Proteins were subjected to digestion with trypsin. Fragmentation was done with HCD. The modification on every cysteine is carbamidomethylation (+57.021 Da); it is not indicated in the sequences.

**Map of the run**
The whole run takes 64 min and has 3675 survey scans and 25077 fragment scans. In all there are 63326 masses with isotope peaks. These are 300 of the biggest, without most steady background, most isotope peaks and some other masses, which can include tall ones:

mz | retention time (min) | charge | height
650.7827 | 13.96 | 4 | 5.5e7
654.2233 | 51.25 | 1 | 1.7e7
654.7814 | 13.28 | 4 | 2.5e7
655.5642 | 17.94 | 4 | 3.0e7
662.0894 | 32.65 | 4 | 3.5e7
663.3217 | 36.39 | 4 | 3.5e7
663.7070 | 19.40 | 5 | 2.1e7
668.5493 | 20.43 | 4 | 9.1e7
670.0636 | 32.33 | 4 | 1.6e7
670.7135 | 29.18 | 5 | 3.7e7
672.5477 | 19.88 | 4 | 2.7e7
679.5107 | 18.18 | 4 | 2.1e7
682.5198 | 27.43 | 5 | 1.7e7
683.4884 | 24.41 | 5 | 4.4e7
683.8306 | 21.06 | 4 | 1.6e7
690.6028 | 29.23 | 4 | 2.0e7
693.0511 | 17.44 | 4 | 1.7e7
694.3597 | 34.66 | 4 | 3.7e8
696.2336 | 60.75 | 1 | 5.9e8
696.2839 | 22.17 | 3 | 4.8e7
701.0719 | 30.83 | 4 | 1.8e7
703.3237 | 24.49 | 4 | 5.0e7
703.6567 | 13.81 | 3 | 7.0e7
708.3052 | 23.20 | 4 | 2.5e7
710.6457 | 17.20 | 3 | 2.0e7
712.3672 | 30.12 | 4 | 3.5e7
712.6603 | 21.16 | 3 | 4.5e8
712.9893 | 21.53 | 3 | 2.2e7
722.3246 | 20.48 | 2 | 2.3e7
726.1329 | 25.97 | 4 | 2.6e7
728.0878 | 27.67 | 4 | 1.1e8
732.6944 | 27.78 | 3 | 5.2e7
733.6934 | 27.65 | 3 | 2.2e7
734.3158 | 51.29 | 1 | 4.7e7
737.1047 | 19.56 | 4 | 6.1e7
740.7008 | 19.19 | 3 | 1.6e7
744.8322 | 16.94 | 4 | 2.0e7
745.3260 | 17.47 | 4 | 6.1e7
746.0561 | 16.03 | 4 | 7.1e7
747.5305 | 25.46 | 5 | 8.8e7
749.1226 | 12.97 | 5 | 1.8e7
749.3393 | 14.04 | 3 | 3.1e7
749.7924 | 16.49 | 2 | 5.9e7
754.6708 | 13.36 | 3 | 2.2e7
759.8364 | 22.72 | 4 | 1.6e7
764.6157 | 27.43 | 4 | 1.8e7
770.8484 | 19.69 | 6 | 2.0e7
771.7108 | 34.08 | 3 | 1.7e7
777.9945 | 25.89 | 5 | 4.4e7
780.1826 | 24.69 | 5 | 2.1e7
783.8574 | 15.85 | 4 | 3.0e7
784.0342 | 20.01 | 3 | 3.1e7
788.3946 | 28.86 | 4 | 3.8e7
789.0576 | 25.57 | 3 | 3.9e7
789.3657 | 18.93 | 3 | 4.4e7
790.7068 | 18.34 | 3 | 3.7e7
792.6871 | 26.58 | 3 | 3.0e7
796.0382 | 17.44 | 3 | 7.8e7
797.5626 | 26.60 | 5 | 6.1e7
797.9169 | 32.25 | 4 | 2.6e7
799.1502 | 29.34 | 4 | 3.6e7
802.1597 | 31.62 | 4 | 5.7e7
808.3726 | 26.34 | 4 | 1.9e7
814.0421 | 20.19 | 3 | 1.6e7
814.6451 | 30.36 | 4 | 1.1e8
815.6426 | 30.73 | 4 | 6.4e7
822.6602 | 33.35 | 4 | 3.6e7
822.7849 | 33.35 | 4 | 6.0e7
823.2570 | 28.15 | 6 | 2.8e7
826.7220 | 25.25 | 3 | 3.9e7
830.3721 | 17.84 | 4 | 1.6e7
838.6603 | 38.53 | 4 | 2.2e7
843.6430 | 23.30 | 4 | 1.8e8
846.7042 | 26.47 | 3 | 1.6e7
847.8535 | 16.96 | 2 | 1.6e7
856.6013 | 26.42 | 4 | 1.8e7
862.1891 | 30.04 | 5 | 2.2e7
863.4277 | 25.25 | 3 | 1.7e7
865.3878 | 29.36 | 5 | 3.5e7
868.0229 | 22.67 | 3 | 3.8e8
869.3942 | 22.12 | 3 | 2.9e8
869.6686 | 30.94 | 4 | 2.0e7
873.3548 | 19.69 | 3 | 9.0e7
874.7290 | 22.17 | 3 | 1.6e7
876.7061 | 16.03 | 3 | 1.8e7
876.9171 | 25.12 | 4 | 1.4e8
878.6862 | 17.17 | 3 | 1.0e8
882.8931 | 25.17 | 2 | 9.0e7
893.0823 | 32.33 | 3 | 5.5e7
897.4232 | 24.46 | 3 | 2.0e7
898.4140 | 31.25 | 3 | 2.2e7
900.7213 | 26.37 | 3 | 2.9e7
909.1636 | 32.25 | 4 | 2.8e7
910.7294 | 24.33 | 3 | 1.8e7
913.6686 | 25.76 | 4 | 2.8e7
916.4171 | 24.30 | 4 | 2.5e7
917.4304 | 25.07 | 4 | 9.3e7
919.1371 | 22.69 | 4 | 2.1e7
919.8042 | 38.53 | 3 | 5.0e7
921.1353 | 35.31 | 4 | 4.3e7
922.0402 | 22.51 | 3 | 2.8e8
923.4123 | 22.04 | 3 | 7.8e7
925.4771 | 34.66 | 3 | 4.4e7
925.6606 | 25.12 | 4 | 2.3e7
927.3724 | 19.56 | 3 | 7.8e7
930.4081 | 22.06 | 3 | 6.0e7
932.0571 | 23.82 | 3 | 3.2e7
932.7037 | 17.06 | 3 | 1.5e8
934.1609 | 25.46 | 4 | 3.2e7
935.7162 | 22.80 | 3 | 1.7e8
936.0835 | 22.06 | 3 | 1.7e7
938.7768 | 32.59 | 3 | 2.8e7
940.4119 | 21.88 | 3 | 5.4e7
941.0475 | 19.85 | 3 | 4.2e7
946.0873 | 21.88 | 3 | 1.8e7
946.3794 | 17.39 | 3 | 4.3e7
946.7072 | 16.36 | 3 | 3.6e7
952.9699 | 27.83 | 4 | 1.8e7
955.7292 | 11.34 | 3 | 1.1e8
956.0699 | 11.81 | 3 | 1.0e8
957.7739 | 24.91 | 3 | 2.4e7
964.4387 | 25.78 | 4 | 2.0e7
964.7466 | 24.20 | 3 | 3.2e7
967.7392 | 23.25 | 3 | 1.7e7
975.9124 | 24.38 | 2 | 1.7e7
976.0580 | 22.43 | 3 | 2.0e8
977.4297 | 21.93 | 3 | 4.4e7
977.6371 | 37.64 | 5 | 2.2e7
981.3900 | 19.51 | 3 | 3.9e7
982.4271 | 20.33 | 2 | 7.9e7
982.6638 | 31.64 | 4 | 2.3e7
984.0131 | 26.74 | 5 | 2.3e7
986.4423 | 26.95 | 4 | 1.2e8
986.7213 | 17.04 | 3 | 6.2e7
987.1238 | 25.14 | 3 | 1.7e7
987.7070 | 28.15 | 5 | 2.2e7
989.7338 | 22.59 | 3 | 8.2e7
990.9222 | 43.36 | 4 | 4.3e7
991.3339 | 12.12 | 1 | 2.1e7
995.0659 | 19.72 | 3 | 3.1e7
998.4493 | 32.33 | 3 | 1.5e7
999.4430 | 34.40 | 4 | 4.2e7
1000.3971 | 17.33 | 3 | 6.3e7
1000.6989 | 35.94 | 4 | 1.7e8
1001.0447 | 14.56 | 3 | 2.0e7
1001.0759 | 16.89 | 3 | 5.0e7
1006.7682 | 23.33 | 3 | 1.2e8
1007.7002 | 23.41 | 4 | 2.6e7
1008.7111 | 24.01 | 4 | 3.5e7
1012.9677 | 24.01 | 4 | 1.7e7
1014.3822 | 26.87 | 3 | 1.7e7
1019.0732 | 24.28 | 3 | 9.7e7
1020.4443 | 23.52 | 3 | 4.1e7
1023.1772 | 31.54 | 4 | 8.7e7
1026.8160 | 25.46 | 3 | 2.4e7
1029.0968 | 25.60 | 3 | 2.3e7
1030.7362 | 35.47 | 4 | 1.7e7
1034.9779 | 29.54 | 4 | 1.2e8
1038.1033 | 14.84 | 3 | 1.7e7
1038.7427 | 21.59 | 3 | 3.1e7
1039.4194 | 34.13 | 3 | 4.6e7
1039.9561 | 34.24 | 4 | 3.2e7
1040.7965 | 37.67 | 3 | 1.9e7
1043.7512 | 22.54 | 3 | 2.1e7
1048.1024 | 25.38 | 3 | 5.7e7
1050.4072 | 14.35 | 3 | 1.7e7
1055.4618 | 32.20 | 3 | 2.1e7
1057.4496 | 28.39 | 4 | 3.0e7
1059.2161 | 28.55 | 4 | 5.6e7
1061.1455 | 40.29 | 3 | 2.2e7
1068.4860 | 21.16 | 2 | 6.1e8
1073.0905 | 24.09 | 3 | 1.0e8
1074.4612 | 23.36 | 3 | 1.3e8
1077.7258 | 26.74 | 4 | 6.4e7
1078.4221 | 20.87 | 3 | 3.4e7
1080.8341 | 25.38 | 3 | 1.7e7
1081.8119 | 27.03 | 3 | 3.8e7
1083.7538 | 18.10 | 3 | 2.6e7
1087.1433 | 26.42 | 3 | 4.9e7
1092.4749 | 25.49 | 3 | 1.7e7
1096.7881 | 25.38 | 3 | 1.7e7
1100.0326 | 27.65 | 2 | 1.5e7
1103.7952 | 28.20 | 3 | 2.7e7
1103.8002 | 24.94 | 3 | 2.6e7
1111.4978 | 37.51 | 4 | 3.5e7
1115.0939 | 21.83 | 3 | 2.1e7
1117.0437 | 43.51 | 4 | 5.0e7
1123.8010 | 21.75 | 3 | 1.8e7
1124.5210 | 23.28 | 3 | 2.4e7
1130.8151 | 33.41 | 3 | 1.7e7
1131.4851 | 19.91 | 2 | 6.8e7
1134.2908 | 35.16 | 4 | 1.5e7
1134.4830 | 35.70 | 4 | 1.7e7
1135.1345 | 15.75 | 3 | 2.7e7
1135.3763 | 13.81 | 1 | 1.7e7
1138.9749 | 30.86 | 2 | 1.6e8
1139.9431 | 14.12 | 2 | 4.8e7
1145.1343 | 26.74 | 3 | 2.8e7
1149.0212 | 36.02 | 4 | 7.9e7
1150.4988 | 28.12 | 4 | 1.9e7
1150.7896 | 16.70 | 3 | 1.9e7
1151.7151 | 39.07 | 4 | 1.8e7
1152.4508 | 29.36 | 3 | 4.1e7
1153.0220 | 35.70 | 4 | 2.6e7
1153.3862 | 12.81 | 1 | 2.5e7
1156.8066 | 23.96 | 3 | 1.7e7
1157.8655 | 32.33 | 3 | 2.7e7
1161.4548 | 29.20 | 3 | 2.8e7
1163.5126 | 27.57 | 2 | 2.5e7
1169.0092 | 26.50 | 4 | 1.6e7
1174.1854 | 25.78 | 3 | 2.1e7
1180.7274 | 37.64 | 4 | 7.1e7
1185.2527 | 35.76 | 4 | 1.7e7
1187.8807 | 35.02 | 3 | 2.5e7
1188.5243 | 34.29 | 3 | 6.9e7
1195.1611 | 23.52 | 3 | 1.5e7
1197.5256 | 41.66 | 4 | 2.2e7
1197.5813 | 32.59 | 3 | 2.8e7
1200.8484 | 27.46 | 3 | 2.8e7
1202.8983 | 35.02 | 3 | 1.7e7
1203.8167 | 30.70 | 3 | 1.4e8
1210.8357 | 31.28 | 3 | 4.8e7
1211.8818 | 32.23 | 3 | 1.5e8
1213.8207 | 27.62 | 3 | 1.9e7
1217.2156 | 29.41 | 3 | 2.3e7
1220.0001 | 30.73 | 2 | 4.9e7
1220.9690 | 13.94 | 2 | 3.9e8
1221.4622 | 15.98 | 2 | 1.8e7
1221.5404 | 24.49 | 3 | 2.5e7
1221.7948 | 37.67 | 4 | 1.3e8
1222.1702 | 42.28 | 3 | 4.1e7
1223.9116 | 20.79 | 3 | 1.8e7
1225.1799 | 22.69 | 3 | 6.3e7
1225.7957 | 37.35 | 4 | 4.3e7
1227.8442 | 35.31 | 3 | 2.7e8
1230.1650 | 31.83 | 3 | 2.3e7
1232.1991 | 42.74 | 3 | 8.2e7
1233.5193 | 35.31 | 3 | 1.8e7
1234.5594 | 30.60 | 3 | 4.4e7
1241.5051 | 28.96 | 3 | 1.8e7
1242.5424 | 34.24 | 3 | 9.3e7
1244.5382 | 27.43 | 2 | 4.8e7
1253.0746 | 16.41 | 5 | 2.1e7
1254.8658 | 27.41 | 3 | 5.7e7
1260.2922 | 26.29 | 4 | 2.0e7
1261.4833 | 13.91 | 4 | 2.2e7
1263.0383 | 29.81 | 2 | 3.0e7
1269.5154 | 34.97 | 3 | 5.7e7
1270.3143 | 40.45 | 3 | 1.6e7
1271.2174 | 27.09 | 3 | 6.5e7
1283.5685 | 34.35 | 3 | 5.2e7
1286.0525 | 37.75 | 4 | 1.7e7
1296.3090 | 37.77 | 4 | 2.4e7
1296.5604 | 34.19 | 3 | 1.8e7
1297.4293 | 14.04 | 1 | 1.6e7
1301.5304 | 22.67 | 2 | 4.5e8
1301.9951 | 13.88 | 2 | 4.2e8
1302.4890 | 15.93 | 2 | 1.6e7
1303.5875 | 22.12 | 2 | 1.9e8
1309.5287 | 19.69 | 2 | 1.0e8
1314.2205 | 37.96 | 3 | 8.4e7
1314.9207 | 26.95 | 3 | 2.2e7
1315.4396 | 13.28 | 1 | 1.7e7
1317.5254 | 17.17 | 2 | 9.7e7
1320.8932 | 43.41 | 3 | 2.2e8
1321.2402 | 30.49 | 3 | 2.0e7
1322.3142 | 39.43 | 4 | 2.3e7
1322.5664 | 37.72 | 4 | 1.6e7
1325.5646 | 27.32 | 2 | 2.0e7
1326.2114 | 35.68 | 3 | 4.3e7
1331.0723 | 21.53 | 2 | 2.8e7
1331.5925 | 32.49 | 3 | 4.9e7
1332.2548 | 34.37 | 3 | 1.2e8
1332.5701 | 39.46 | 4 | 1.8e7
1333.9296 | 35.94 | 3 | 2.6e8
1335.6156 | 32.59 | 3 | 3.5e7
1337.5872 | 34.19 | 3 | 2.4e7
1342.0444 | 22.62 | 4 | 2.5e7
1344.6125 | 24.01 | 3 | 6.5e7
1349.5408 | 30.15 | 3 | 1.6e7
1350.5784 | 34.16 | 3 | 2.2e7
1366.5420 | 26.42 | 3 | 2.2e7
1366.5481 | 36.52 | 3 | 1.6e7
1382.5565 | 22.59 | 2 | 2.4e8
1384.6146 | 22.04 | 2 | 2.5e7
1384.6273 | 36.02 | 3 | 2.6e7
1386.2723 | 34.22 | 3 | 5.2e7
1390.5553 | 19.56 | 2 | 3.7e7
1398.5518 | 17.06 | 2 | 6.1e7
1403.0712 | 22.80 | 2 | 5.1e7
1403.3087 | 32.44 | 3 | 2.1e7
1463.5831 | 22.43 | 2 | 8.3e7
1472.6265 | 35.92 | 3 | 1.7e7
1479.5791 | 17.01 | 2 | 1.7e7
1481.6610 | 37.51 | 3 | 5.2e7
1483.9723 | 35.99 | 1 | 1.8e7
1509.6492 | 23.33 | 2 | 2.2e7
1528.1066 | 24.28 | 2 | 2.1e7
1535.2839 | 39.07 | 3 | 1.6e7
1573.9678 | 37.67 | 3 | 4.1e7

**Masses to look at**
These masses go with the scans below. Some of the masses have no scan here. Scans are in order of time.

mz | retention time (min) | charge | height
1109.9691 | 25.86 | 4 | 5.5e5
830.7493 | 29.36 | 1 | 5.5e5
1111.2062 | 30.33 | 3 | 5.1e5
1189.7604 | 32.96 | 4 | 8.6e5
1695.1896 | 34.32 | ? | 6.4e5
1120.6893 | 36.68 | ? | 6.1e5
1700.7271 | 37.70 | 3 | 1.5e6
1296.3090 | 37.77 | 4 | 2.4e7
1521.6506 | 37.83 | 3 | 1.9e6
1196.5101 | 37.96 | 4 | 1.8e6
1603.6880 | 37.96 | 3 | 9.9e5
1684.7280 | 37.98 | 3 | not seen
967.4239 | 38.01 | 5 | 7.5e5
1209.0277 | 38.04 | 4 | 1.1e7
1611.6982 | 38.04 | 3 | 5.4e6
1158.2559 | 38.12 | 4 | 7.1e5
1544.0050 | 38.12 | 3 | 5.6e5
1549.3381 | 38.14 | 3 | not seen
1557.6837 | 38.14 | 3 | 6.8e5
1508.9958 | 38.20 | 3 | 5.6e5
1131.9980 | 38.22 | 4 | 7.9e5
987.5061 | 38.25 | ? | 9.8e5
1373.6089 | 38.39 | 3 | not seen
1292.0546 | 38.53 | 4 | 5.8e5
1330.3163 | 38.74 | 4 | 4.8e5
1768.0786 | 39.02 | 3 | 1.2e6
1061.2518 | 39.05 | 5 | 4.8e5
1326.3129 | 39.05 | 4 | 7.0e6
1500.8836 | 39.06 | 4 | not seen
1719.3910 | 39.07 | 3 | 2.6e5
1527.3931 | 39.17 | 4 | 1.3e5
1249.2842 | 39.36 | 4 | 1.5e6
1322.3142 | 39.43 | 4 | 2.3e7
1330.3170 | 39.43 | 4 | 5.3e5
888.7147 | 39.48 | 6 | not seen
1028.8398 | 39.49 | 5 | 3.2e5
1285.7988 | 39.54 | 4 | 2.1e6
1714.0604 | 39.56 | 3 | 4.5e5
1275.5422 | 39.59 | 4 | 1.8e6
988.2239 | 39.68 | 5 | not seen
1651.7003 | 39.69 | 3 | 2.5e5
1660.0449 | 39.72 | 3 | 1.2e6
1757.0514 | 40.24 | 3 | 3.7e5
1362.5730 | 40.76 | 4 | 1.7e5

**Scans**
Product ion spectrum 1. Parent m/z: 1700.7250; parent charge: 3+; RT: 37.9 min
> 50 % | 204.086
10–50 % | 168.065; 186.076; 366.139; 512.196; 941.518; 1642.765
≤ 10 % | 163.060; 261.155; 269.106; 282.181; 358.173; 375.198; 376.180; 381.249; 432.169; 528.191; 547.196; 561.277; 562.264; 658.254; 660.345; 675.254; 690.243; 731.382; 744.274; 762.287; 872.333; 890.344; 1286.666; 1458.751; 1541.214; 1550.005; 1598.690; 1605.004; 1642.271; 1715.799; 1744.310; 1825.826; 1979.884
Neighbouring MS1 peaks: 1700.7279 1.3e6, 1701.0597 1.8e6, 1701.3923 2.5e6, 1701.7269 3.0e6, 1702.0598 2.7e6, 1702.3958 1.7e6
Putative IDs: unidentified

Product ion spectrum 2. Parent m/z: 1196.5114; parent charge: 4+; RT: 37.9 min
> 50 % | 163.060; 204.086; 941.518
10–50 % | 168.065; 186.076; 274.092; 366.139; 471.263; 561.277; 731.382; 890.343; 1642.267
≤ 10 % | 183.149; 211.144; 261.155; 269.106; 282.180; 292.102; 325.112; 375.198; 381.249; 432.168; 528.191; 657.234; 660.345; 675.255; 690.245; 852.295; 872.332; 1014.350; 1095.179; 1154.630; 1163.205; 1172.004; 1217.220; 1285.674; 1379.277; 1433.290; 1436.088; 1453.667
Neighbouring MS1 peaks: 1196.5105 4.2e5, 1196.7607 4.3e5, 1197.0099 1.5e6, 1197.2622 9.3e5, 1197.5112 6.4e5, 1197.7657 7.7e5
Putative IDs: no reliable match

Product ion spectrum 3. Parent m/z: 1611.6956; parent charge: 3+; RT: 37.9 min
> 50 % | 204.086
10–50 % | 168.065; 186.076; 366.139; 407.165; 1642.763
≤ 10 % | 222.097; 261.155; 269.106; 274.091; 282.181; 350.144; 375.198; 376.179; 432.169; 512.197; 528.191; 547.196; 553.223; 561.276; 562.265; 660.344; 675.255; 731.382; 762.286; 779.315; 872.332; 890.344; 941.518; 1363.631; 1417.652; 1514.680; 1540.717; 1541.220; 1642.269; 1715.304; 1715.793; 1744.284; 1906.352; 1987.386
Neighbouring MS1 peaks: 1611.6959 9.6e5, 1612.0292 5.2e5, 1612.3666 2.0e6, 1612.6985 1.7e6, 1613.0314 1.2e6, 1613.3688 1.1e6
Putative IDs: {"MHYDQSQPPYYNVTAMNVPIAVWNGGK with an N-glycan of about 1753 Da, composition not settled": "90%"}
Annotated peaks: 168.065 (HexNAc-2H2O oxonium); 186.076 (HexNAc-H2O oxonium); 204.086 (HexNAc oxonium); 261.155 (y3+); 269.106 (b2+); 282.181 (int. PIA); 366.139 (HexHexNAc oxonium); 375.198 (y4+); 432.169 (b3+); 512.197 (HexHexNAcFuc oxonium); 528.191 (Hex2HexNAc oxonium); 547.196 (b4+); 561.276 (y5+); 660.344 (y6+); 675.255 (b5+); 731.382 (y7+); 762.286 (b6+); 872.332 (b7-H2O+); 890.344 (b7+); 941.518 (y9+); 1540.717 (Y0++); 1541.220 (Y0++ M+1); 1642.269 (Y1++); 1642.763 (Y1++ M+1)

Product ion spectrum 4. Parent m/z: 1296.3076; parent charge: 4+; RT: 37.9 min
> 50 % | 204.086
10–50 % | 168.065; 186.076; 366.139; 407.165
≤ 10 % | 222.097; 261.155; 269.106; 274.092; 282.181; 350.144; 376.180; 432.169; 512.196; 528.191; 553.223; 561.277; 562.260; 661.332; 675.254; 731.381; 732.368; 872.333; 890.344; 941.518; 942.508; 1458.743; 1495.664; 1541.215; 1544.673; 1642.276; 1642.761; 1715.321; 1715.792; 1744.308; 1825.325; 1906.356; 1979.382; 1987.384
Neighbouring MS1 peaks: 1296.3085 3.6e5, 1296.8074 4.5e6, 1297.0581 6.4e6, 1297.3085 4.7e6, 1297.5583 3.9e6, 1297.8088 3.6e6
Putative IDs: not identified

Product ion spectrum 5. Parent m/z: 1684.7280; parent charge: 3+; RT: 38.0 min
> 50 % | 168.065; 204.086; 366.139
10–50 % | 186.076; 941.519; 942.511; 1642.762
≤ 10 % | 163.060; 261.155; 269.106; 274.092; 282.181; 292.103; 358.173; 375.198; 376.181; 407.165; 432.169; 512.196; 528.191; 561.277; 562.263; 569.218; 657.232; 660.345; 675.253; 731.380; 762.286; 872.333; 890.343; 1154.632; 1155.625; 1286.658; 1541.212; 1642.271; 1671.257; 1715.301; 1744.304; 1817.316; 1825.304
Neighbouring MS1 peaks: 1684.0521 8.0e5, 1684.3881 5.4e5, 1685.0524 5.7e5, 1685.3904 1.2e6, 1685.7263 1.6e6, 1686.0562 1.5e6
Putative IDs: {"MHYDQSQPPYYNVTAMNVPIAVWNGGK plus an N-glycan near 1972 Da; its composition is open": "90%"}
Annotated peaks: 168.065 (HexNAc-2H2O oxonium); 186.076 (HexNAc-H2O oxonium); 204.086 (HexNAc oxonium); 261.155 (y3+); 269.106 (b2+); 282.181 (int. PIA); 358.173 (y4-NH3+); 366.139 (HexHexNAc oxonium); 375.198 (y4+); 432.169 (b3+); 512.196 (HexHexNAcFuc oxonium); 528.191 (Hex2HexNAc oxonium); 561.277 (y5+); 660.345 (y6+); 675.253 (b5+); 731.380 (y7+); 762.286 (b6+); 872.333 (b7-H2O+); 890.343 (b7+); 941.519 (y9+); 1154.632 (y11+); 1642.271 (Y1++); 1642.762 (Y1++ M+1); 1715.301 (Y1+Fuc++)

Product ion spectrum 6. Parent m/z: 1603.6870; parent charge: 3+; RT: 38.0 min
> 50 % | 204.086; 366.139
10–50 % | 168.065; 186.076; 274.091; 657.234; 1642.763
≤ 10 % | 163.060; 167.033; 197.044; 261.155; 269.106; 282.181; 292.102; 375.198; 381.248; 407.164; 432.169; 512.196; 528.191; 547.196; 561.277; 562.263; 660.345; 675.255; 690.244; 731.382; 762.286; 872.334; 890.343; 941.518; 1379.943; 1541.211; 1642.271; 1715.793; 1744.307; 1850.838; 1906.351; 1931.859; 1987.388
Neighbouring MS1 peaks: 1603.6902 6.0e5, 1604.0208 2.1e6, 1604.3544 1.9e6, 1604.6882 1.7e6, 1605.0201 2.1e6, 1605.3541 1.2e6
Putative IDs: unassigned

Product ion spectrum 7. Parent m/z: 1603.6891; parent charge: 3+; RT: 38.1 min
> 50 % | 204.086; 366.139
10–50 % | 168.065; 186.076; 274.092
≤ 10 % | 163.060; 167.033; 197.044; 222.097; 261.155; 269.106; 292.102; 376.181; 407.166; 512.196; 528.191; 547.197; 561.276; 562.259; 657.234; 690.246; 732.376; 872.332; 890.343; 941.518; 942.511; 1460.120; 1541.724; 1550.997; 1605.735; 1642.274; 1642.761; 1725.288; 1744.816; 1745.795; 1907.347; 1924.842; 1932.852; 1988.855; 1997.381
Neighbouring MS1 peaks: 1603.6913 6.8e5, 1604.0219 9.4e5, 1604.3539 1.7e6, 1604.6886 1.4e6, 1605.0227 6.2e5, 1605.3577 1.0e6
Putative IDs: not identified

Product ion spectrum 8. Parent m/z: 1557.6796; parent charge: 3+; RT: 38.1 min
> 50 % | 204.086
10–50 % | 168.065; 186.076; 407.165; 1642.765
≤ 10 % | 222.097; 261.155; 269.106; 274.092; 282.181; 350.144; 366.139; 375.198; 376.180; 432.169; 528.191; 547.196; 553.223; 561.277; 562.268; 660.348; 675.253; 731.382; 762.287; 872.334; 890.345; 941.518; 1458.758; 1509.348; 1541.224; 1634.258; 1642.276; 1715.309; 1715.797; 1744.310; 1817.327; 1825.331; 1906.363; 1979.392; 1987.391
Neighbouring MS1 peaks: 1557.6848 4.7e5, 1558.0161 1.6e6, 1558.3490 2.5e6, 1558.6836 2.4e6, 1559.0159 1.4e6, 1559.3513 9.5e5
Putative IDs: unknown

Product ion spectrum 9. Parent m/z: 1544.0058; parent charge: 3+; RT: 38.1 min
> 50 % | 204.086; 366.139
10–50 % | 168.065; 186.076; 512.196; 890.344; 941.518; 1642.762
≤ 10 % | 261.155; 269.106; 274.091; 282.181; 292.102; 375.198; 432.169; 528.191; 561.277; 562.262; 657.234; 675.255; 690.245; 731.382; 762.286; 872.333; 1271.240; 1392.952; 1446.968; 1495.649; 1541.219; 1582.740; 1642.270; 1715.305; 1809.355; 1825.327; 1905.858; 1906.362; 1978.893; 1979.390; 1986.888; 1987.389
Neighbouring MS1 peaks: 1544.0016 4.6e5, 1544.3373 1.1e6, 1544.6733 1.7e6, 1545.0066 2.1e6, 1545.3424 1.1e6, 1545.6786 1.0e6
Putative IDs: {"MHYDQSQPPYYNVTAMNVPIAVWNGGK with an N-glycan of about 1550 Da, composition not settled": "90%"}
Annotated peaks: 168.065 (HexNAc-2H2O oxonium); 186.076 (HexNAc-H2O oxonium); 204.086 (HexNAc oxonium); 261.155 (y3+); 269.106 (b2+); 282.181 (int. PIA); 366.139 (HexHexNAc oxonium); 375.198 (y4+); 432.169 (b3+); 512.196 (HexHexNAcFuc oxonium); 528.191 (Hex2HexNAc oxonium); 561.277 (y5+); 675.255 (b5+); 731.382 (y7+); 762.286 (b6+); 872.333 (b7-H2O+); 890.344 (b7+); 941.518 (y9+); 1642.270 (Y1++); 1642.762 (Y1++ M+1); 1905.858 (Y4++); 1906.362 (Y4++ M+1); 1986.888 (Y5++); 1987.389 (Y5++ M+1)

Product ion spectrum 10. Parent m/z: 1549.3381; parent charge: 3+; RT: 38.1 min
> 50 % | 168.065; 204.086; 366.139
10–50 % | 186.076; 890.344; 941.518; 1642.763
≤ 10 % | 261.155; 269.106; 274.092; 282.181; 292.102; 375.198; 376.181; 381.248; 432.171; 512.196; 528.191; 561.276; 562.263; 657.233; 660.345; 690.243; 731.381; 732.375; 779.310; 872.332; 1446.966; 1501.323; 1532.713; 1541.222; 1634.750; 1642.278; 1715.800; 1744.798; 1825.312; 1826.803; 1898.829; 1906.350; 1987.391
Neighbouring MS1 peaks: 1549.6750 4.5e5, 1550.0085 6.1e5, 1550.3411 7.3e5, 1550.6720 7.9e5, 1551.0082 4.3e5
Putative IDs: no peptide assigned

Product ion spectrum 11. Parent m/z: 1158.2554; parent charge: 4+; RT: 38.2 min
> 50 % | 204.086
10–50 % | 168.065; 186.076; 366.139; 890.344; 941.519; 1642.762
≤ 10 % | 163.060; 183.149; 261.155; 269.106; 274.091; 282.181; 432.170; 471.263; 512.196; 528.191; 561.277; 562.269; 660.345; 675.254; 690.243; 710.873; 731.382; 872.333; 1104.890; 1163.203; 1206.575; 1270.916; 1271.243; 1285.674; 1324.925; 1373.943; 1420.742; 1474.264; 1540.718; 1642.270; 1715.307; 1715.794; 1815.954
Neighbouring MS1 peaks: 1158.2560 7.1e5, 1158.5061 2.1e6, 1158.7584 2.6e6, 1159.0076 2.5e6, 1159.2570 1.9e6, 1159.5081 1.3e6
Putative IDs: {"MHYDQSQPPYYNVTAMNVPIAVWNGGK plus an N-glycan near 1550 Da; its composition is open": "90%"}
Annotated peaks: 168.065 (HexNAc-2H2O oxonium); 186.076 (HexNAc-H2O oxonium); 204.086 (HexNAc oxonium); 261.155 (y3+); 269.106 (b2+); 282.181 (int. PIA); 366.139 (HexHexNAc oxonium); 432.170 (b3+); 471.263 (y9++); 512.196 (HexHexNAcFuc oxonium); 528.191 (Hex2HexNAc oxonium); 561.277 (y5+); 660.345 (y6+); 675.254 (b5+); 731.382 (y7+); 872.333 (b7-H2O+); 890.344 (b7+); 941.519 (y9+); 1285.674 (y12+); 1324.925 (Y5+++); 1540.718 (Y0++); 1642.270 (Y1++); 1642.762 (Y1++ M+1)

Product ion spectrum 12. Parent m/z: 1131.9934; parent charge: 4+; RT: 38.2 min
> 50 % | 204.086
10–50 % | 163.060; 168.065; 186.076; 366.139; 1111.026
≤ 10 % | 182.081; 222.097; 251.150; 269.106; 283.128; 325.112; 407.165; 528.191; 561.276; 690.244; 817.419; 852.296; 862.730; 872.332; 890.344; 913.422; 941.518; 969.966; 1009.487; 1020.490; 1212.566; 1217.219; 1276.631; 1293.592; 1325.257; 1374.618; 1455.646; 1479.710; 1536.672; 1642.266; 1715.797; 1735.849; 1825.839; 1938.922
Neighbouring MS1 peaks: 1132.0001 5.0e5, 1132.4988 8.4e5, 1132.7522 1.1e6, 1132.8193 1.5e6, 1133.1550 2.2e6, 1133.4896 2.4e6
Putative IDs: not identified

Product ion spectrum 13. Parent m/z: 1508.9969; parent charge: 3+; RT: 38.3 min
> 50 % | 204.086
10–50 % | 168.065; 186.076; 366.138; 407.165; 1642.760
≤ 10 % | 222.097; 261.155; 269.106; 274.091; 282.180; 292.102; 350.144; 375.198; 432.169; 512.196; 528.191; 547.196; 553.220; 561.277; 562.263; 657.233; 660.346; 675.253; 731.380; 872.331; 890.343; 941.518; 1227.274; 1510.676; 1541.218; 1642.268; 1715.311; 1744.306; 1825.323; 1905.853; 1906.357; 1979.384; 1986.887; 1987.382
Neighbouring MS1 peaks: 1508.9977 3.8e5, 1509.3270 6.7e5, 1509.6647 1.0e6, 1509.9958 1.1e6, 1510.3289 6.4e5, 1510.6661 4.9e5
Putative IDs: {"MHYDQSQPPYYNVTAMNVPIAVWNGGK carrying about 1445 Da of N-glycan of unsettled composition": "90%"}
Annotated peaks: 168.065 (HexNAc-2H2O oxonium); 186.076 (HexNAc-H2O oxonium); 204.086 (HexNAc oxonium); 261.155 (y3+); 269.106 (b2+); 282.180 (int. PIA); 366.138 (HexHexNAc oxonium); 375.198 (y4+); 432.169 (b3+); 512.196 (HexHexNAcFuc oxonium); 528.191 (Hex2HexNAc oxonium); 547.196 (b4+); 561.277 (y5+); 660.346 (y6+); 675.253 (b5+); 731.380 (y7+); 872.331 (b7-H2O+); 890.343 (b7+); 941.518 (y9+); 1642.268 (Y1++); 1642.760 (Y1++ M+1); 1905.853 (Y4++); 1906.357 (Y4++ M+1); 1986.887 (Y5++); 1987.382 (Y5++ M+1)

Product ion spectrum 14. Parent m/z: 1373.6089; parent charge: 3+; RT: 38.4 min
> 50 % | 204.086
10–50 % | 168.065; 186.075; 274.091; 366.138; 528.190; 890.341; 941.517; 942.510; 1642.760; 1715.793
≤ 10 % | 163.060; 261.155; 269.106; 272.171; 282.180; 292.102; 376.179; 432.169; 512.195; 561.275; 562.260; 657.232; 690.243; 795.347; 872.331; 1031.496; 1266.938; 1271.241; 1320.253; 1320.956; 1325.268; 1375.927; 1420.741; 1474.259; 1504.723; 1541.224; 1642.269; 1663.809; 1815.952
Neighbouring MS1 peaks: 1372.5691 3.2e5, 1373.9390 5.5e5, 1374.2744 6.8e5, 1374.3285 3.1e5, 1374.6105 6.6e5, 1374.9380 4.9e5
Putative IDs: not identified

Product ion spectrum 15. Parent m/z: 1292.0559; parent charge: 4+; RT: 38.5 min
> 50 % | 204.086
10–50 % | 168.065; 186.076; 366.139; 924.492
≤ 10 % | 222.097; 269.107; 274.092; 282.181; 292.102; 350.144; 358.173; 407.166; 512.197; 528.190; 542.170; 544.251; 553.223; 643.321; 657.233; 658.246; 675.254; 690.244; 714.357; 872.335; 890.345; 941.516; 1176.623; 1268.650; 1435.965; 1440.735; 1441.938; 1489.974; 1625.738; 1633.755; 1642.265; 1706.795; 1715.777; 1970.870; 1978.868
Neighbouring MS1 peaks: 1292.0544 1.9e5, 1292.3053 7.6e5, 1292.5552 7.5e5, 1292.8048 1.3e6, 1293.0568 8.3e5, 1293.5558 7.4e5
Putative IDs: none found

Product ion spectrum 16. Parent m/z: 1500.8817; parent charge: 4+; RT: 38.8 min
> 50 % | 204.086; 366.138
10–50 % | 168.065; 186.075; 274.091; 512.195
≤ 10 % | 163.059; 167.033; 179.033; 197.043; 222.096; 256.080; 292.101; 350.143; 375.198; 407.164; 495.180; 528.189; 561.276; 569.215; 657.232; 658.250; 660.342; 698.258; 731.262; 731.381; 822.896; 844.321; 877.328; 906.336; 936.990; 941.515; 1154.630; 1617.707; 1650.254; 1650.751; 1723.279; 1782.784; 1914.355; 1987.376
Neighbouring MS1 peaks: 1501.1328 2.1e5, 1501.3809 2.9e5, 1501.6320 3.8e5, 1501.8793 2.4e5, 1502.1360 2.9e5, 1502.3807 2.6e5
Putative IDs: {"M[Oxidation]HYDQSQPPYYNVTAMNVPIAVWNGGK plus an N-glycan near 2903 Da; its composition is open, taking the precursor as the M+1 isotope peak": "90%"}
Annotated peaks: 168.065 (HexNAc-2H2O oxonium); 186.075 (HexNAc-H2O oxonium); 204.086 (HexNAc oxonium); 274.091 (NeuAc-H2O oxonium); 292.101 (NeuAc oxonium); 366.138 (HexHexNAc oxonium); 375.198 (y4+); 512.195 (HexHexNAcFuc oxonium); 528.189 (Hex2HexNAc oxonium); 561.276 (y5+); 657.232 (HexHexNAcNeuAc oxonium); 660.342 (y6+); 731.381 (y7+); 906.336 (b7+); 941.515 (y9+); 1154.630 (y11+); 1650.254 (Y1++); 1650.751 (Y1++ M+1); 1723.279 (Y1+Fuc++)

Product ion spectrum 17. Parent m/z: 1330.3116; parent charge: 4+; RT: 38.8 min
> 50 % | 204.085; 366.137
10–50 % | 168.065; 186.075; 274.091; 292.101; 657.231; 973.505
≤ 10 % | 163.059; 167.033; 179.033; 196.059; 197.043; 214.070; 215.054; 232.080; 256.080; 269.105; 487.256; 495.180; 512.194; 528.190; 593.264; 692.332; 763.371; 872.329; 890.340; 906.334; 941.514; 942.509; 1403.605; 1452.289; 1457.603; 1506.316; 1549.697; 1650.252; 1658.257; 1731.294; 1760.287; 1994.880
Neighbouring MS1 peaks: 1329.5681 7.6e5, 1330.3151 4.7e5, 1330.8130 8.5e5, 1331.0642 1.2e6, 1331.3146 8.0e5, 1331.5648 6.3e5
Putative IDs: not identified

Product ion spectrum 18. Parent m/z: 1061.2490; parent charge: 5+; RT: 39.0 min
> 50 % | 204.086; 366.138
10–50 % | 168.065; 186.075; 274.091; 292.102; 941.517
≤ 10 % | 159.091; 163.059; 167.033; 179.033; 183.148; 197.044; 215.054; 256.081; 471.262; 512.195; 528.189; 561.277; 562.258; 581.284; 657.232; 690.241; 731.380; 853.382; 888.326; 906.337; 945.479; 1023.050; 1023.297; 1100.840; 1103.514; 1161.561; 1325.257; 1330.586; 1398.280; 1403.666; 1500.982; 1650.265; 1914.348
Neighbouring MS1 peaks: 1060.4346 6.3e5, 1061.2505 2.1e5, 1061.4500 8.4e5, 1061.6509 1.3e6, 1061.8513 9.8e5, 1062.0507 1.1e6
Putative IDs: none found

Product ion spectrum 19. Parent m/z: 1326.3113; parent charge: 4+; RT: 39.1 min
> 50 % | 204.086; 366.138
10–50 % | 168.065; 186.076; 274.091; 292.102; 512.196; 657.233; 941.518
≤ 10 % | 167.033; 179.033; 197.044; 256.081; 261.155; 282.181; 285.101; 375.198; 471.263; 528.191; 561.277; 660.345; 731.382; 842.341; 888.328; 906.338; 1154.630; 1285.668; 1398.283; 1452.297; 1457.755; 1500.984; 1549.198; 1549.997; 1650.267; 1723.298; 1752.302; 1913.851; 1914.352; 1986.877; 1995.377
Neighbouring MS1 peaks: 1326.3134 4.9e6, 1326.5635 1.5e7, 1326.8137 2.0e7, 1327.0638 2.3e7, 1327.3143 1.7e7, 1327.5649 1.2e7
Putative IDs: {"M[Oxidation]HYDQSQPPYYNVTAMNVPIAVWNGGK plus an N-glycan near 2206 Da; its composition is open": "90%"}
Annotated peaks: 168.065 (HexNAc-2H2O oxonium); 186.076 (HexNAc-H2O oxonium); 204.086 (HexNAc oxonium); 261.155 (y3+); 274.091 (NeuAc-H2O oxonium); 282.181 (int. PIA); 285.101 (b2+); 292.102 (NeuAc oxonium); 366.138 (HexHexNAc oxonium); 375.198 (y4+); 471.263 (y9++); 512.196 (HexHexNAcFuc oxonium); 528.191 (Hex2HexNAc oxonium); 561.277 (y5+); 657.233 (HexHexNAcNeuAc oxonium); 660.345 (y6+); 731.382 (y7+); 842.341 (b7-CH4SO+); 888.328 (b7-H2O+); 906.338 (b7+); 941.518 (y9+); 1154.630 (y11+); 1285.668 (y12+); 1457.755 (y14+); 1650.267 (Y1++); 1723.298 (Y1+Fuc++); 1913.851 (Y4++); 1914.352 (Y4++ M+1)

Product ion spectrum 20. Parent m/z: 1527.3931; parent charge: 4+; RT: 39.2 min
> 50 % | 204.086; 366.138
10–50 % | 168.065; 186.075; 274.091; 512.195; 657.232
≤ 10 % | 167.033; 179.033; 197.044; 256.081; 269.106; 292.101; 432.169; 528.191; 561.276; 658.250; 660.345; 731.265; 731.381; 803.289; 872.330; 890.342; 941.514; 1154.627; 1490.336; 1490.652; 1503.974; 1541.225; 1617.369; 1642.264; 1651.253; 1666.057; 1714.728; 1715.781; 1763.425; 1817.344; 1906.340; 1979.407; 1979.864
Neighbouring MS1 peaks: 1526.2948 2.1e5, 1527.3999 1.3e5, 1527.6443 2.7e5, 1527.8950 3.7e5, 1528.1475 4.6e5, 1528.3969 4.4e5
Putative IDs: not identified

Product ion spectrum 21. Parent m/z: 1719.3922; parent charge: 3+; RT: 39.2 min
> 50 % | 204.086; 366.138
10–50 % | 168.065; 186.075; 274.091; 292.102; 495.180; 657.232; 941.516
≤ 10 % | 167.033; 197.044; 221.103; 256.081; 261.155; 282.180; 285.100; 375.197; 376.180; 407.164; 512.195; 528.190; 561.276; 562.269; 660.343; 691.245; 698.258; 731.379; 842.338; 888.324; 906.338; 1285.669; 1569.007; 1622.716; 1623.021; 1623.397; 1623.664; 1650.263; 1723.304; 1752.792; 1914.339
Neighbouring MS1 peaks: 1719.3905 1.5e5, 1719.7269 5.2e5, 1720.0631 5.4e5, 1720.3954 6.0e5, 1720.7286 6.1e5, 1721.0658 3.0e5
Putative IDs: unknown

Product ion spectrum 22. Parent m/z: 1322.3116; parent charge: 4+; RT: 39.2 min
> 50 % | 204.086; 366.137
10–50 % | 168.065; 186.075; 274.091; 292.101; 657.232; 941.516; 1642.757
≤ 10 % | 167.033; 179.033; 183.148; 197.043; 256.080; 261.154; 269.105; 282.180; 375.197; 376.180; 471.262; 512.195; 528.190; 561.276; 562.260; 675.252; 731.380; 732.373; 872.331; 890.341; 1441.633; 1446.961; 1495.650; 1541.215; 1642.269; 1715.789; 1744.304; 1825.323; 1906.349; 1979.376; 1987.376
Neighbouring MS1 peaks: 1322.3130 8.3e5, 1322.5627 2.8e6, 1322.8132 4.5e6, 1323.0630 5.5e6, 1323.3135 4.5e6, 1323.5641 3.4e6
Putative IDs: unassigned

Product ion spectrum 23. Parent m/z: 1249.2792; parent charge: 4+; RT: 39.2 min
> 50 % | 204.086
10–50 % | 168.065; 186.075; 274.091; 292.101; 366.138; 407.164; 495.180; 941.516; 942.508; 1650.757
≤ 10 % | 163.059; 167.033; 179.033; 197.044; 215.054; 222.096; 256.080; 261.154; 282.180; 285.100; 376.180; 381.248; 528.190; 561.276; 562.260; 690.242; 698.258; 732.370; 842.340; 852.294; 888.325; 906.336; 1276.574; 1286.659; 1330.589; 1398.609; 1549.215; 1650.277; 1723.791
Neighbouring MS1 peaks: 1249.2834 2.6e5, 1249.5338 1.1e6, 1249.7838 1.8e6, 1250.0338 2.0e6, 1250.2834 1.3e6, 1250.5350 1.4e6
Putative IDs: not identified

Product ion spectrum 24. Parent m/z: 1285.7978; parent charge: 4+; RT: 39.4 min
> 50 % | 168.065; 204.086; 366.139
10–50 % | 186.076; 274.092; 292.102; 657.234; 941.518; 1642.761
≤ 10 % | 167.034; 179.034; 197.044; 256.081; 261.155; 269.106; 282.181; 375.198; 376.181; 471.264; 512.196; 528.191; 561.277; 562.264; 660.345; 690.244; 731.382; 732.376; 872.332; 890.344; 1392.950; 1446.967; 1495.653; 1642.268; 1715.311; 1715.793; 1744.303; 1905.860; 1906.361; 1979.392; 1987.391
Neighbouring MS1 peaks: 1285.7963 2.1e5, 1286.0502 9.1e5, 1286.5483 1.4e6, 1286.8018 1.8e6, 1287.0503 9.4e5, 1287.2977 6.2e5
Putative IDs: {"MHYDQSQPPYYN[Glycan:HexNAc4Hex5Fuc1NeuAc1]VTAMNVPIAVWNGGK": "90%"}
Annotated peaks: 168.065 (HexNAc-2H2O oxonium); 186.076 (HexNAc-H2O oxonium); 204.086 (HexNAc oxonium); 261.155 (y3+); 269.106 (b2+); 274.092 (NeuAc-H2O oxonium); 282.181 (int. PIA); 292.102 (NeuAc oxonium); 366.139 (HexHexNAc oxonium); 375.198 (y4+); 471.264 (y9++); 512.196 (HexHexNAcFuc oxonium); 528.191 (Hex2HexNAc oxonium); 561.277 (y5+); 657.234 (HexHexNAcNeuAc oxonium); 660.345 (y6+); 731.382 (y7+); 872.332 (b7-H2O+); 890.344 (b7+); 941.518 (y9+); 1642.268 (Y1++); 1642.761 (Y1++ M+1); 1905.860 (Y4++); 1906.361 (Y4++ M+1)

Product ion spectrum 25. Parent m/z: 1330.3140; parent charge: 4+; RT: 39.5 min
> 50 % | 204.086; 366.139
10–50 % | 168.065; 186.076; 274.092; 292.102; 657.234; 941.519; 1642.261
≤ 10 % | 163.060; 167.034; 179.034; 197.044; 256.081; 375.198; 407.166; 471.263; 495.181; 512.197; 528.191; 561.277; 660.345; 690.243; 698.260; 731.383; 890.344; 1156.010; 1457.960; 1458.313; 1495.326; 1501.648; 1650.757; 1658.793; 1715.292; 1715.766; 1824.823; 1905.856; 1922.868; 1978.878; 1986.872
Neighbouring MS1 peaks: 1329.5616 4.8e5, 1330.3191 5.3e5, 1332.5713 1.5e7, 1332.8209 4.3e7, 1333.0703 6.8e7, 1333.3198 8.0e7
Putative IDs: {"MHYDQSQPPYYNVTAMNVPIAVWNGGK with an N-glycan of about 2238 Da, composition not settled": "90%"}
Annotated peaks: 168.065 (HexNAc-2H2O oxonium); 186.076 (HexNAc-H2O oxonium); 204.086 (HexNAc oxonium); 274.092 (NeuAc-H2O oxonium); 292.102 (NeuAc oxonium); 366.139 (HexHexNAc oxonium); 375.198 (y4+); 471.263 (y9++); 528.191 (Hex2HexNAc oxonium); 561.277 (y5+); 657.234 (HexHexNAcNeuAc oxonium); 660.345 (y6+); 731.383 (y7+); 890.344 (b7+); 941.519 (y9+); 1642.261 (Y1++); 1824.823 (Y3++); 1905.856 (Y4++); 1986.872 (Y5++)

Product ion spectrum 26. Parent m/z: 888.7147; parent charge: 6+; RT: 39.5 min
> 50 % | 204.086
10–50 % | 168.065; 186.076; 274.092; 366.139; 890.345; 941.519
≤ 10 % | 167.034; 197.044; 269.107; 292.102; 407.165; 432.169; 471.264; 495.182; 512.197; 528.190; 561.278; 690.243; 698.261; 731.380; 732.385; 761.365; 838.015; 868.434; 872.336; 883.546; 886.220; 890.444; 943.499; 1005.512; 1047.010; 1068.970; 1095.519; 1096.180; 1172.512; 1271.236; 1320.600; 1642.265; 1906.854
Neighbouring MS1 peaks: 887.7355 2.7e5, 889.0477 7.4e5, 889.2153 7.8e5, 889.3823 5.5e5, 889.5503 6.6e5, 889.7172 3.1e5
Putative IDs: none found

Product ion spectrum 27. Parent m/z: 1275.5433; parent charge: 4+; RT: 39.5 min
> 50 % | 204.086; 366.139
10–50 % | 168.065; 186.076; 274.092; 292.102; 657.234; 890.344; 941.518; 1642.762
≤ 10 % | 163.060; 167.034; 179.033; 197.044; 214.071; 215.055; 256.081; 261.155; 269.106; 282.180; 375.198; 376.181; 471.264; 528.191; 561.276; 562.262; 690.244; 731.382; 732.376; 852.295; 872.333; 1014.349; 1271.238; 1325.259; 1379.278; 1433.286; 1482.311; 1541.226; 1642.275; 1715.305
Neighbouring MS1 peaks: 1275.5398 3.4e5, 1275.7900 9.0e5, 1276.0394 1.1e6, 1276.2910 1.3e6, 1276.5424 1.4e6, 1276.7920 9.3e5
Putative IDs: none found

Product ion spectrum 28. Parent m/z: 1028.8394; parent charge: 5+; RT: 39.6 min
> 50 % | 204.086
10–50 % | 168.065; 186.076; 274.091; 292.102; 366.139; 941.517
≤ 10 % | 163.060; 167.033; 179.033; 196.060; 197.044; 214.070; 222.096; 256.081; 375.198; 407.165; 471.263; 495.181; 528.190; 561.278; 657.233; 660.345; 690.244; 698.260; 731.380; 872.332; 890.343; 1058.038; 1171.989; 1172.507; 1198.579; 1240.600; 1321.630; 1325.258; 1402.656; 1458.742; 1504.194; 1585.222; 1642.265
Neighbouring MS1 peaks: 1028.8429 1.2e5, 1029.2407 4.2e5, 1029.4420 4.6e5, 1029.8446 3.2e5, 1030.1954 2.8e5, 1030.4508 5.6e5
Putative IDs: no peptide assigned

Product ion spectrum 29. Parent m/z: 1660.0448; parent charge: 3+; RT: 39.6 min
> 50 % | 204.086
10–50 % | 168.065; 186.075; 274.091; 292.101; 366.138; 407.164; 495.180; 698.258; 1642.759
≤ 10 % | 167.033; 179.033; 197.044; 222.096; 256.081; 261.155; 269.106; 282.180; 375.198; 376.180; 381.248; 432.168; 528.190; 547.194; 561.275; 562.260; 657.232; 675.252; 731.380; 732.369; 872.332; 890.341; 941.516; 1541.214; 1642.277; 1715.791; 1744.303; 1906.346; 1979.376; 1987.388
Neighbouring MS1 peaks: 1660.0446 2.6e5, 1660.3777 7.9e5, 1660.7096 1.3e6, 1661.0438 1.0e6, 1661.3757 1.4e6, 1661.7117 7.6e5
Putative IDs: none found

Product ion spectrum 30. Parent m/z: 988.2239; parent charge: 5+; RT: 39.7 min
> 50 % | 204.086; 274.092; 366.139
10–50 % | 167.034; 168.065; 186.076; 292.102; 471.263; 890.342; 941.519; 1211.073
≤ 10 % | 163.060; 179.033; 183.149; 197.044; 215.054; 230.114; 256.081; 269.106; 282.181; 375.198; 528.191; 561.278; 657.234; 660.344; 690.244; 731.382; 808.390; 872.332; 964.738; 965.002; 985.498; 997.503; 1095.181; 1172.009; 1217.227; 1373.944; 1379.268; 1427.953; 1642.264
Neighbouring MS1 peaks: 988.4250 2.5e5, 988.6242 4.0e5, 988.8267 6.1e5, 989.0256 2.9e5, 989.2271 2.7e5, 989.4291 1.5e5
Putative IDs: unassigned

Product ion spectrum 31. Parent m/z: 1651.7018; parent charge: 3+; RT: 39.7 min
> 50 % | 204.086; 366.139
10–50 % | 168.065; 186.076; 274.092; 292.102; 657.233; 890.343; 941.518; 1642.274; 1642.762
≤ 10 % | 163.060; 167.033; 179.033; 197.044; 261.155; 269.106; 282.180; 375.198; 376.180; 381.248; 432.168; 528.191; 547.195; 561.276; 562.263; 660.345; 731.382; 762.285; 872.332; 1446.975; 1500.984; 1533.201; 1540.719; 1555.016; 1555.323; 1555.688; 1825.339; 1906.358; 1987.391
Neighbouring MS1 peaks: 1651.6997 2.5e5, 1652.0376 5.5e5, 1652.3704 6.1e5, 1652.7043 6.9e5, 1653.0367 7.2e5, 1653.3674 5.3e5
Putative IDs: not identified

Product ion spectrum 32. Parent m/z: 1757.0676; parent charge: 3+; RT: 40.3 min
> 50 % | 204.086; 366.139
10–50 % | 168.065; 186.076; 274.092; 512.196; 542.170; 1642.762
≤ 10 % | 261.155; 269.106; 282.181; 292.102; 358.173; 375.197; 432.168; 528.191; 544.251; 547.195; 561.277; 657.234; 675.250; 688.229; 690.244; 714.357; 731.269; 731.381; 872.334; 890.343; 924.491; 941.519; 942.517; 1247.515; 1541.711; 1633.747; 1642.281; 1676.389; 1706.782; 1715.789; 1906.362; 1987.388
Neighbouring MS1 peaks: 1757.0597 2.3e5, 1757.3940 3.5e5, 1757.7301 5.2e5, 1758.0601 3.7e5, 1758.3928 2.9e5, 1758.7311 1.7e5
Putative IDs: unidentified

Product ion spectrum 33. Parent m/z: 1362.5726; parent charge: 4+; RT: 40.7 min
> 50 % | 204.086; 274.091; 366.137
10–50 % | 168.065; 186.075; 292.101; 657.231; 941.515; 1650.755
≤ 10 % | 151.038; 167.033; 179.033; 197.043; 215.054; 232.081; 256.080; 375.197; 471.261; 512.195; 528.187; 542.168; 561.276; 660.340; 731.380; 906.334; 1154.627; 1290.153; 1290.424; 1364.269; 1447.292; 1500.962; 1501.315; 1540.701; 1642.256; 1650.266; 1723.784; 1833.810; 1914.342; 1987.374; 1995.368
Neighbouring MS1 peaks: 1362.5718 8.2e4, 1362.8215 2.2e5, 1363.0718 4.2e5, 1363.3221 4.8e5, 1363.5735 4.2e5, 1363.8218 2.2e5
Putative IDs: no confident match

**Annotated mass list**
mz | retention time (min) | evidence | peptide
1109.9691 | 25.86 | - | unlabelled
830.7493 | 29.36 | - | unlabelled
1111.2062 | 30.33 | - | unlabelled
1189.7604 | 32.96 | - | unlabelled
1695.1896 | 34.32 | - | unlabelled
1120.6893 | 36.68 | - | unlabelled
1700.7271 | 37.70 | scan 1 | unlabelled
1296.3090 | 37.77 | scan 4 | unlabelled
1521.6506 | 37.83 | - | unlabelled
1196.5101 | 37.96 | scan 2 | unlabelled
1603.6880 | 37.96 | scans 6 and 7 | unlabelled
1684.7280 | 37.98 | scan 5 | MHYDQSQPPYYNVTAMNVPIAVWNGGK carrying about 1972 Da of N-glycan of unsettled composition
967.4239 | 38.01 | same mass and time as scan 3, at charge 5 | MHYDQSQPPYYNVTAMNVPIAVWNGGK with an N-glycan of about 1753 Da, composition not settled
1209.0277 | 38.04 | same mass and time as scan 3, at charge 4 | MHYDQSQPPYYNVTAMNVPIAVWNGGK, glycosylated (about 1753 Da of glycan, composition uncertain)
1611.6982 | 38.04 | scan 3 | MHYDQSQPPYYNVTAMNVPIAVWNGGK plus an N-glycan near 1753 Da; its composition is open
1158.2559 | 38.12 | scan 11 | MHYDQSQPPYYNVTAMNVPIAVWNGGK, glycosylated (about 1550 Da of glycan, composition uncertain)
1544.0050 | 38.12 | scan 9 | MHYDQSQPPYYNVTAMNVPIAVWNGGK with an N-glycan of about 1550 Da, composition not settled
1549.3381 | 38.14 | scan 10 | unlabelled
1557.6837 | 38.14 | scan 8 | unlabelled
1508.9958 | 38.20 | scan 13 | MHYDQSQPPYYNVTAMNVPIAVWNGGK carrying about 1445 Da of N-glycan of unsettled composition
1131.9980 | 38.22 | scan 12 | unlabelled
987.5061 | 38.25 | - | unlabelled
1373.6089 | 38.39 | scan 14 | unlabelled
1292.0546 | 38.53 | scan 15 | unlabelled
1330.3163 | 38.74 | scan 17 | unlabelled
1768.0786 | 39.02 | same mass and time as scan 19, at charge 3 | M[Oxidation]HYDQSQPPYYNVTAMNVPIAVWNGGK carrying about 2206 Da of N-glycan of unsettled composition
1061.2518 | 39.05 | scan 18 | unlabelled
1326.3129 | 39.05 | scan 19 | M[Oxidation]HYDQSQPPYYNVTAMNVPIAVWNGGK carrying about 2206 Da of N-glycan of unsettled composition
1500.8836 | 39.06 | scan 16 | M[Oxidation]HYDQSQPPYYNVTAMNVPIAVWNGGK carrying about 2903 Da of N-glycan of unsettled composition, taking the precursor as the M+1 isotope peak
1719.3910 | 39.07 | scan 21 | unlabelled
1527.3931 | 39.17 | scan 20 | unlabelled
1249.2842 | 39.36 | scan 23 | unlabelled
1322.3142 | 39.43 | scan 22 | unlabelled
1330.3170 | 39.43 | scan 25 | MHYDQSQPPYYNVTAMNVPIAVWNGGK with an N-glycan of about 2238 Da, composition not settled
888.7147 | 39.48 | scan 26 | unlabelled
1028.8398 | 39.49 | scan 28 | unlabelled
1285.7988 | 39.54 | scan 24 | MHYDQSQPPYYN[Glycan:HexNAc4Hex5Fuc1NeuAc1]VTAMNVPIAVWNGGK
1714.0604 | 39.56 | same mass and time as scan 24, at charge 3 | MHYDQSQPPYYN[Glycan:HexNAc4Hex5Fuc1NeuAc1]VTAMNVPIAVWNGGK
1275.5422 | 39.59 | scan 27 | unlabelled
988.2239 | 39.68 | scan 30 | unlabelled
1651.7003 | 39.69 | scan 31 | unlabelled
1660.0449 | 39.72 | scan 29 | unlabelled
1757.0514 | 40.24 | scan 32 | unlabelled
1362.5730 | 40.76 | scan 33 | unlabelled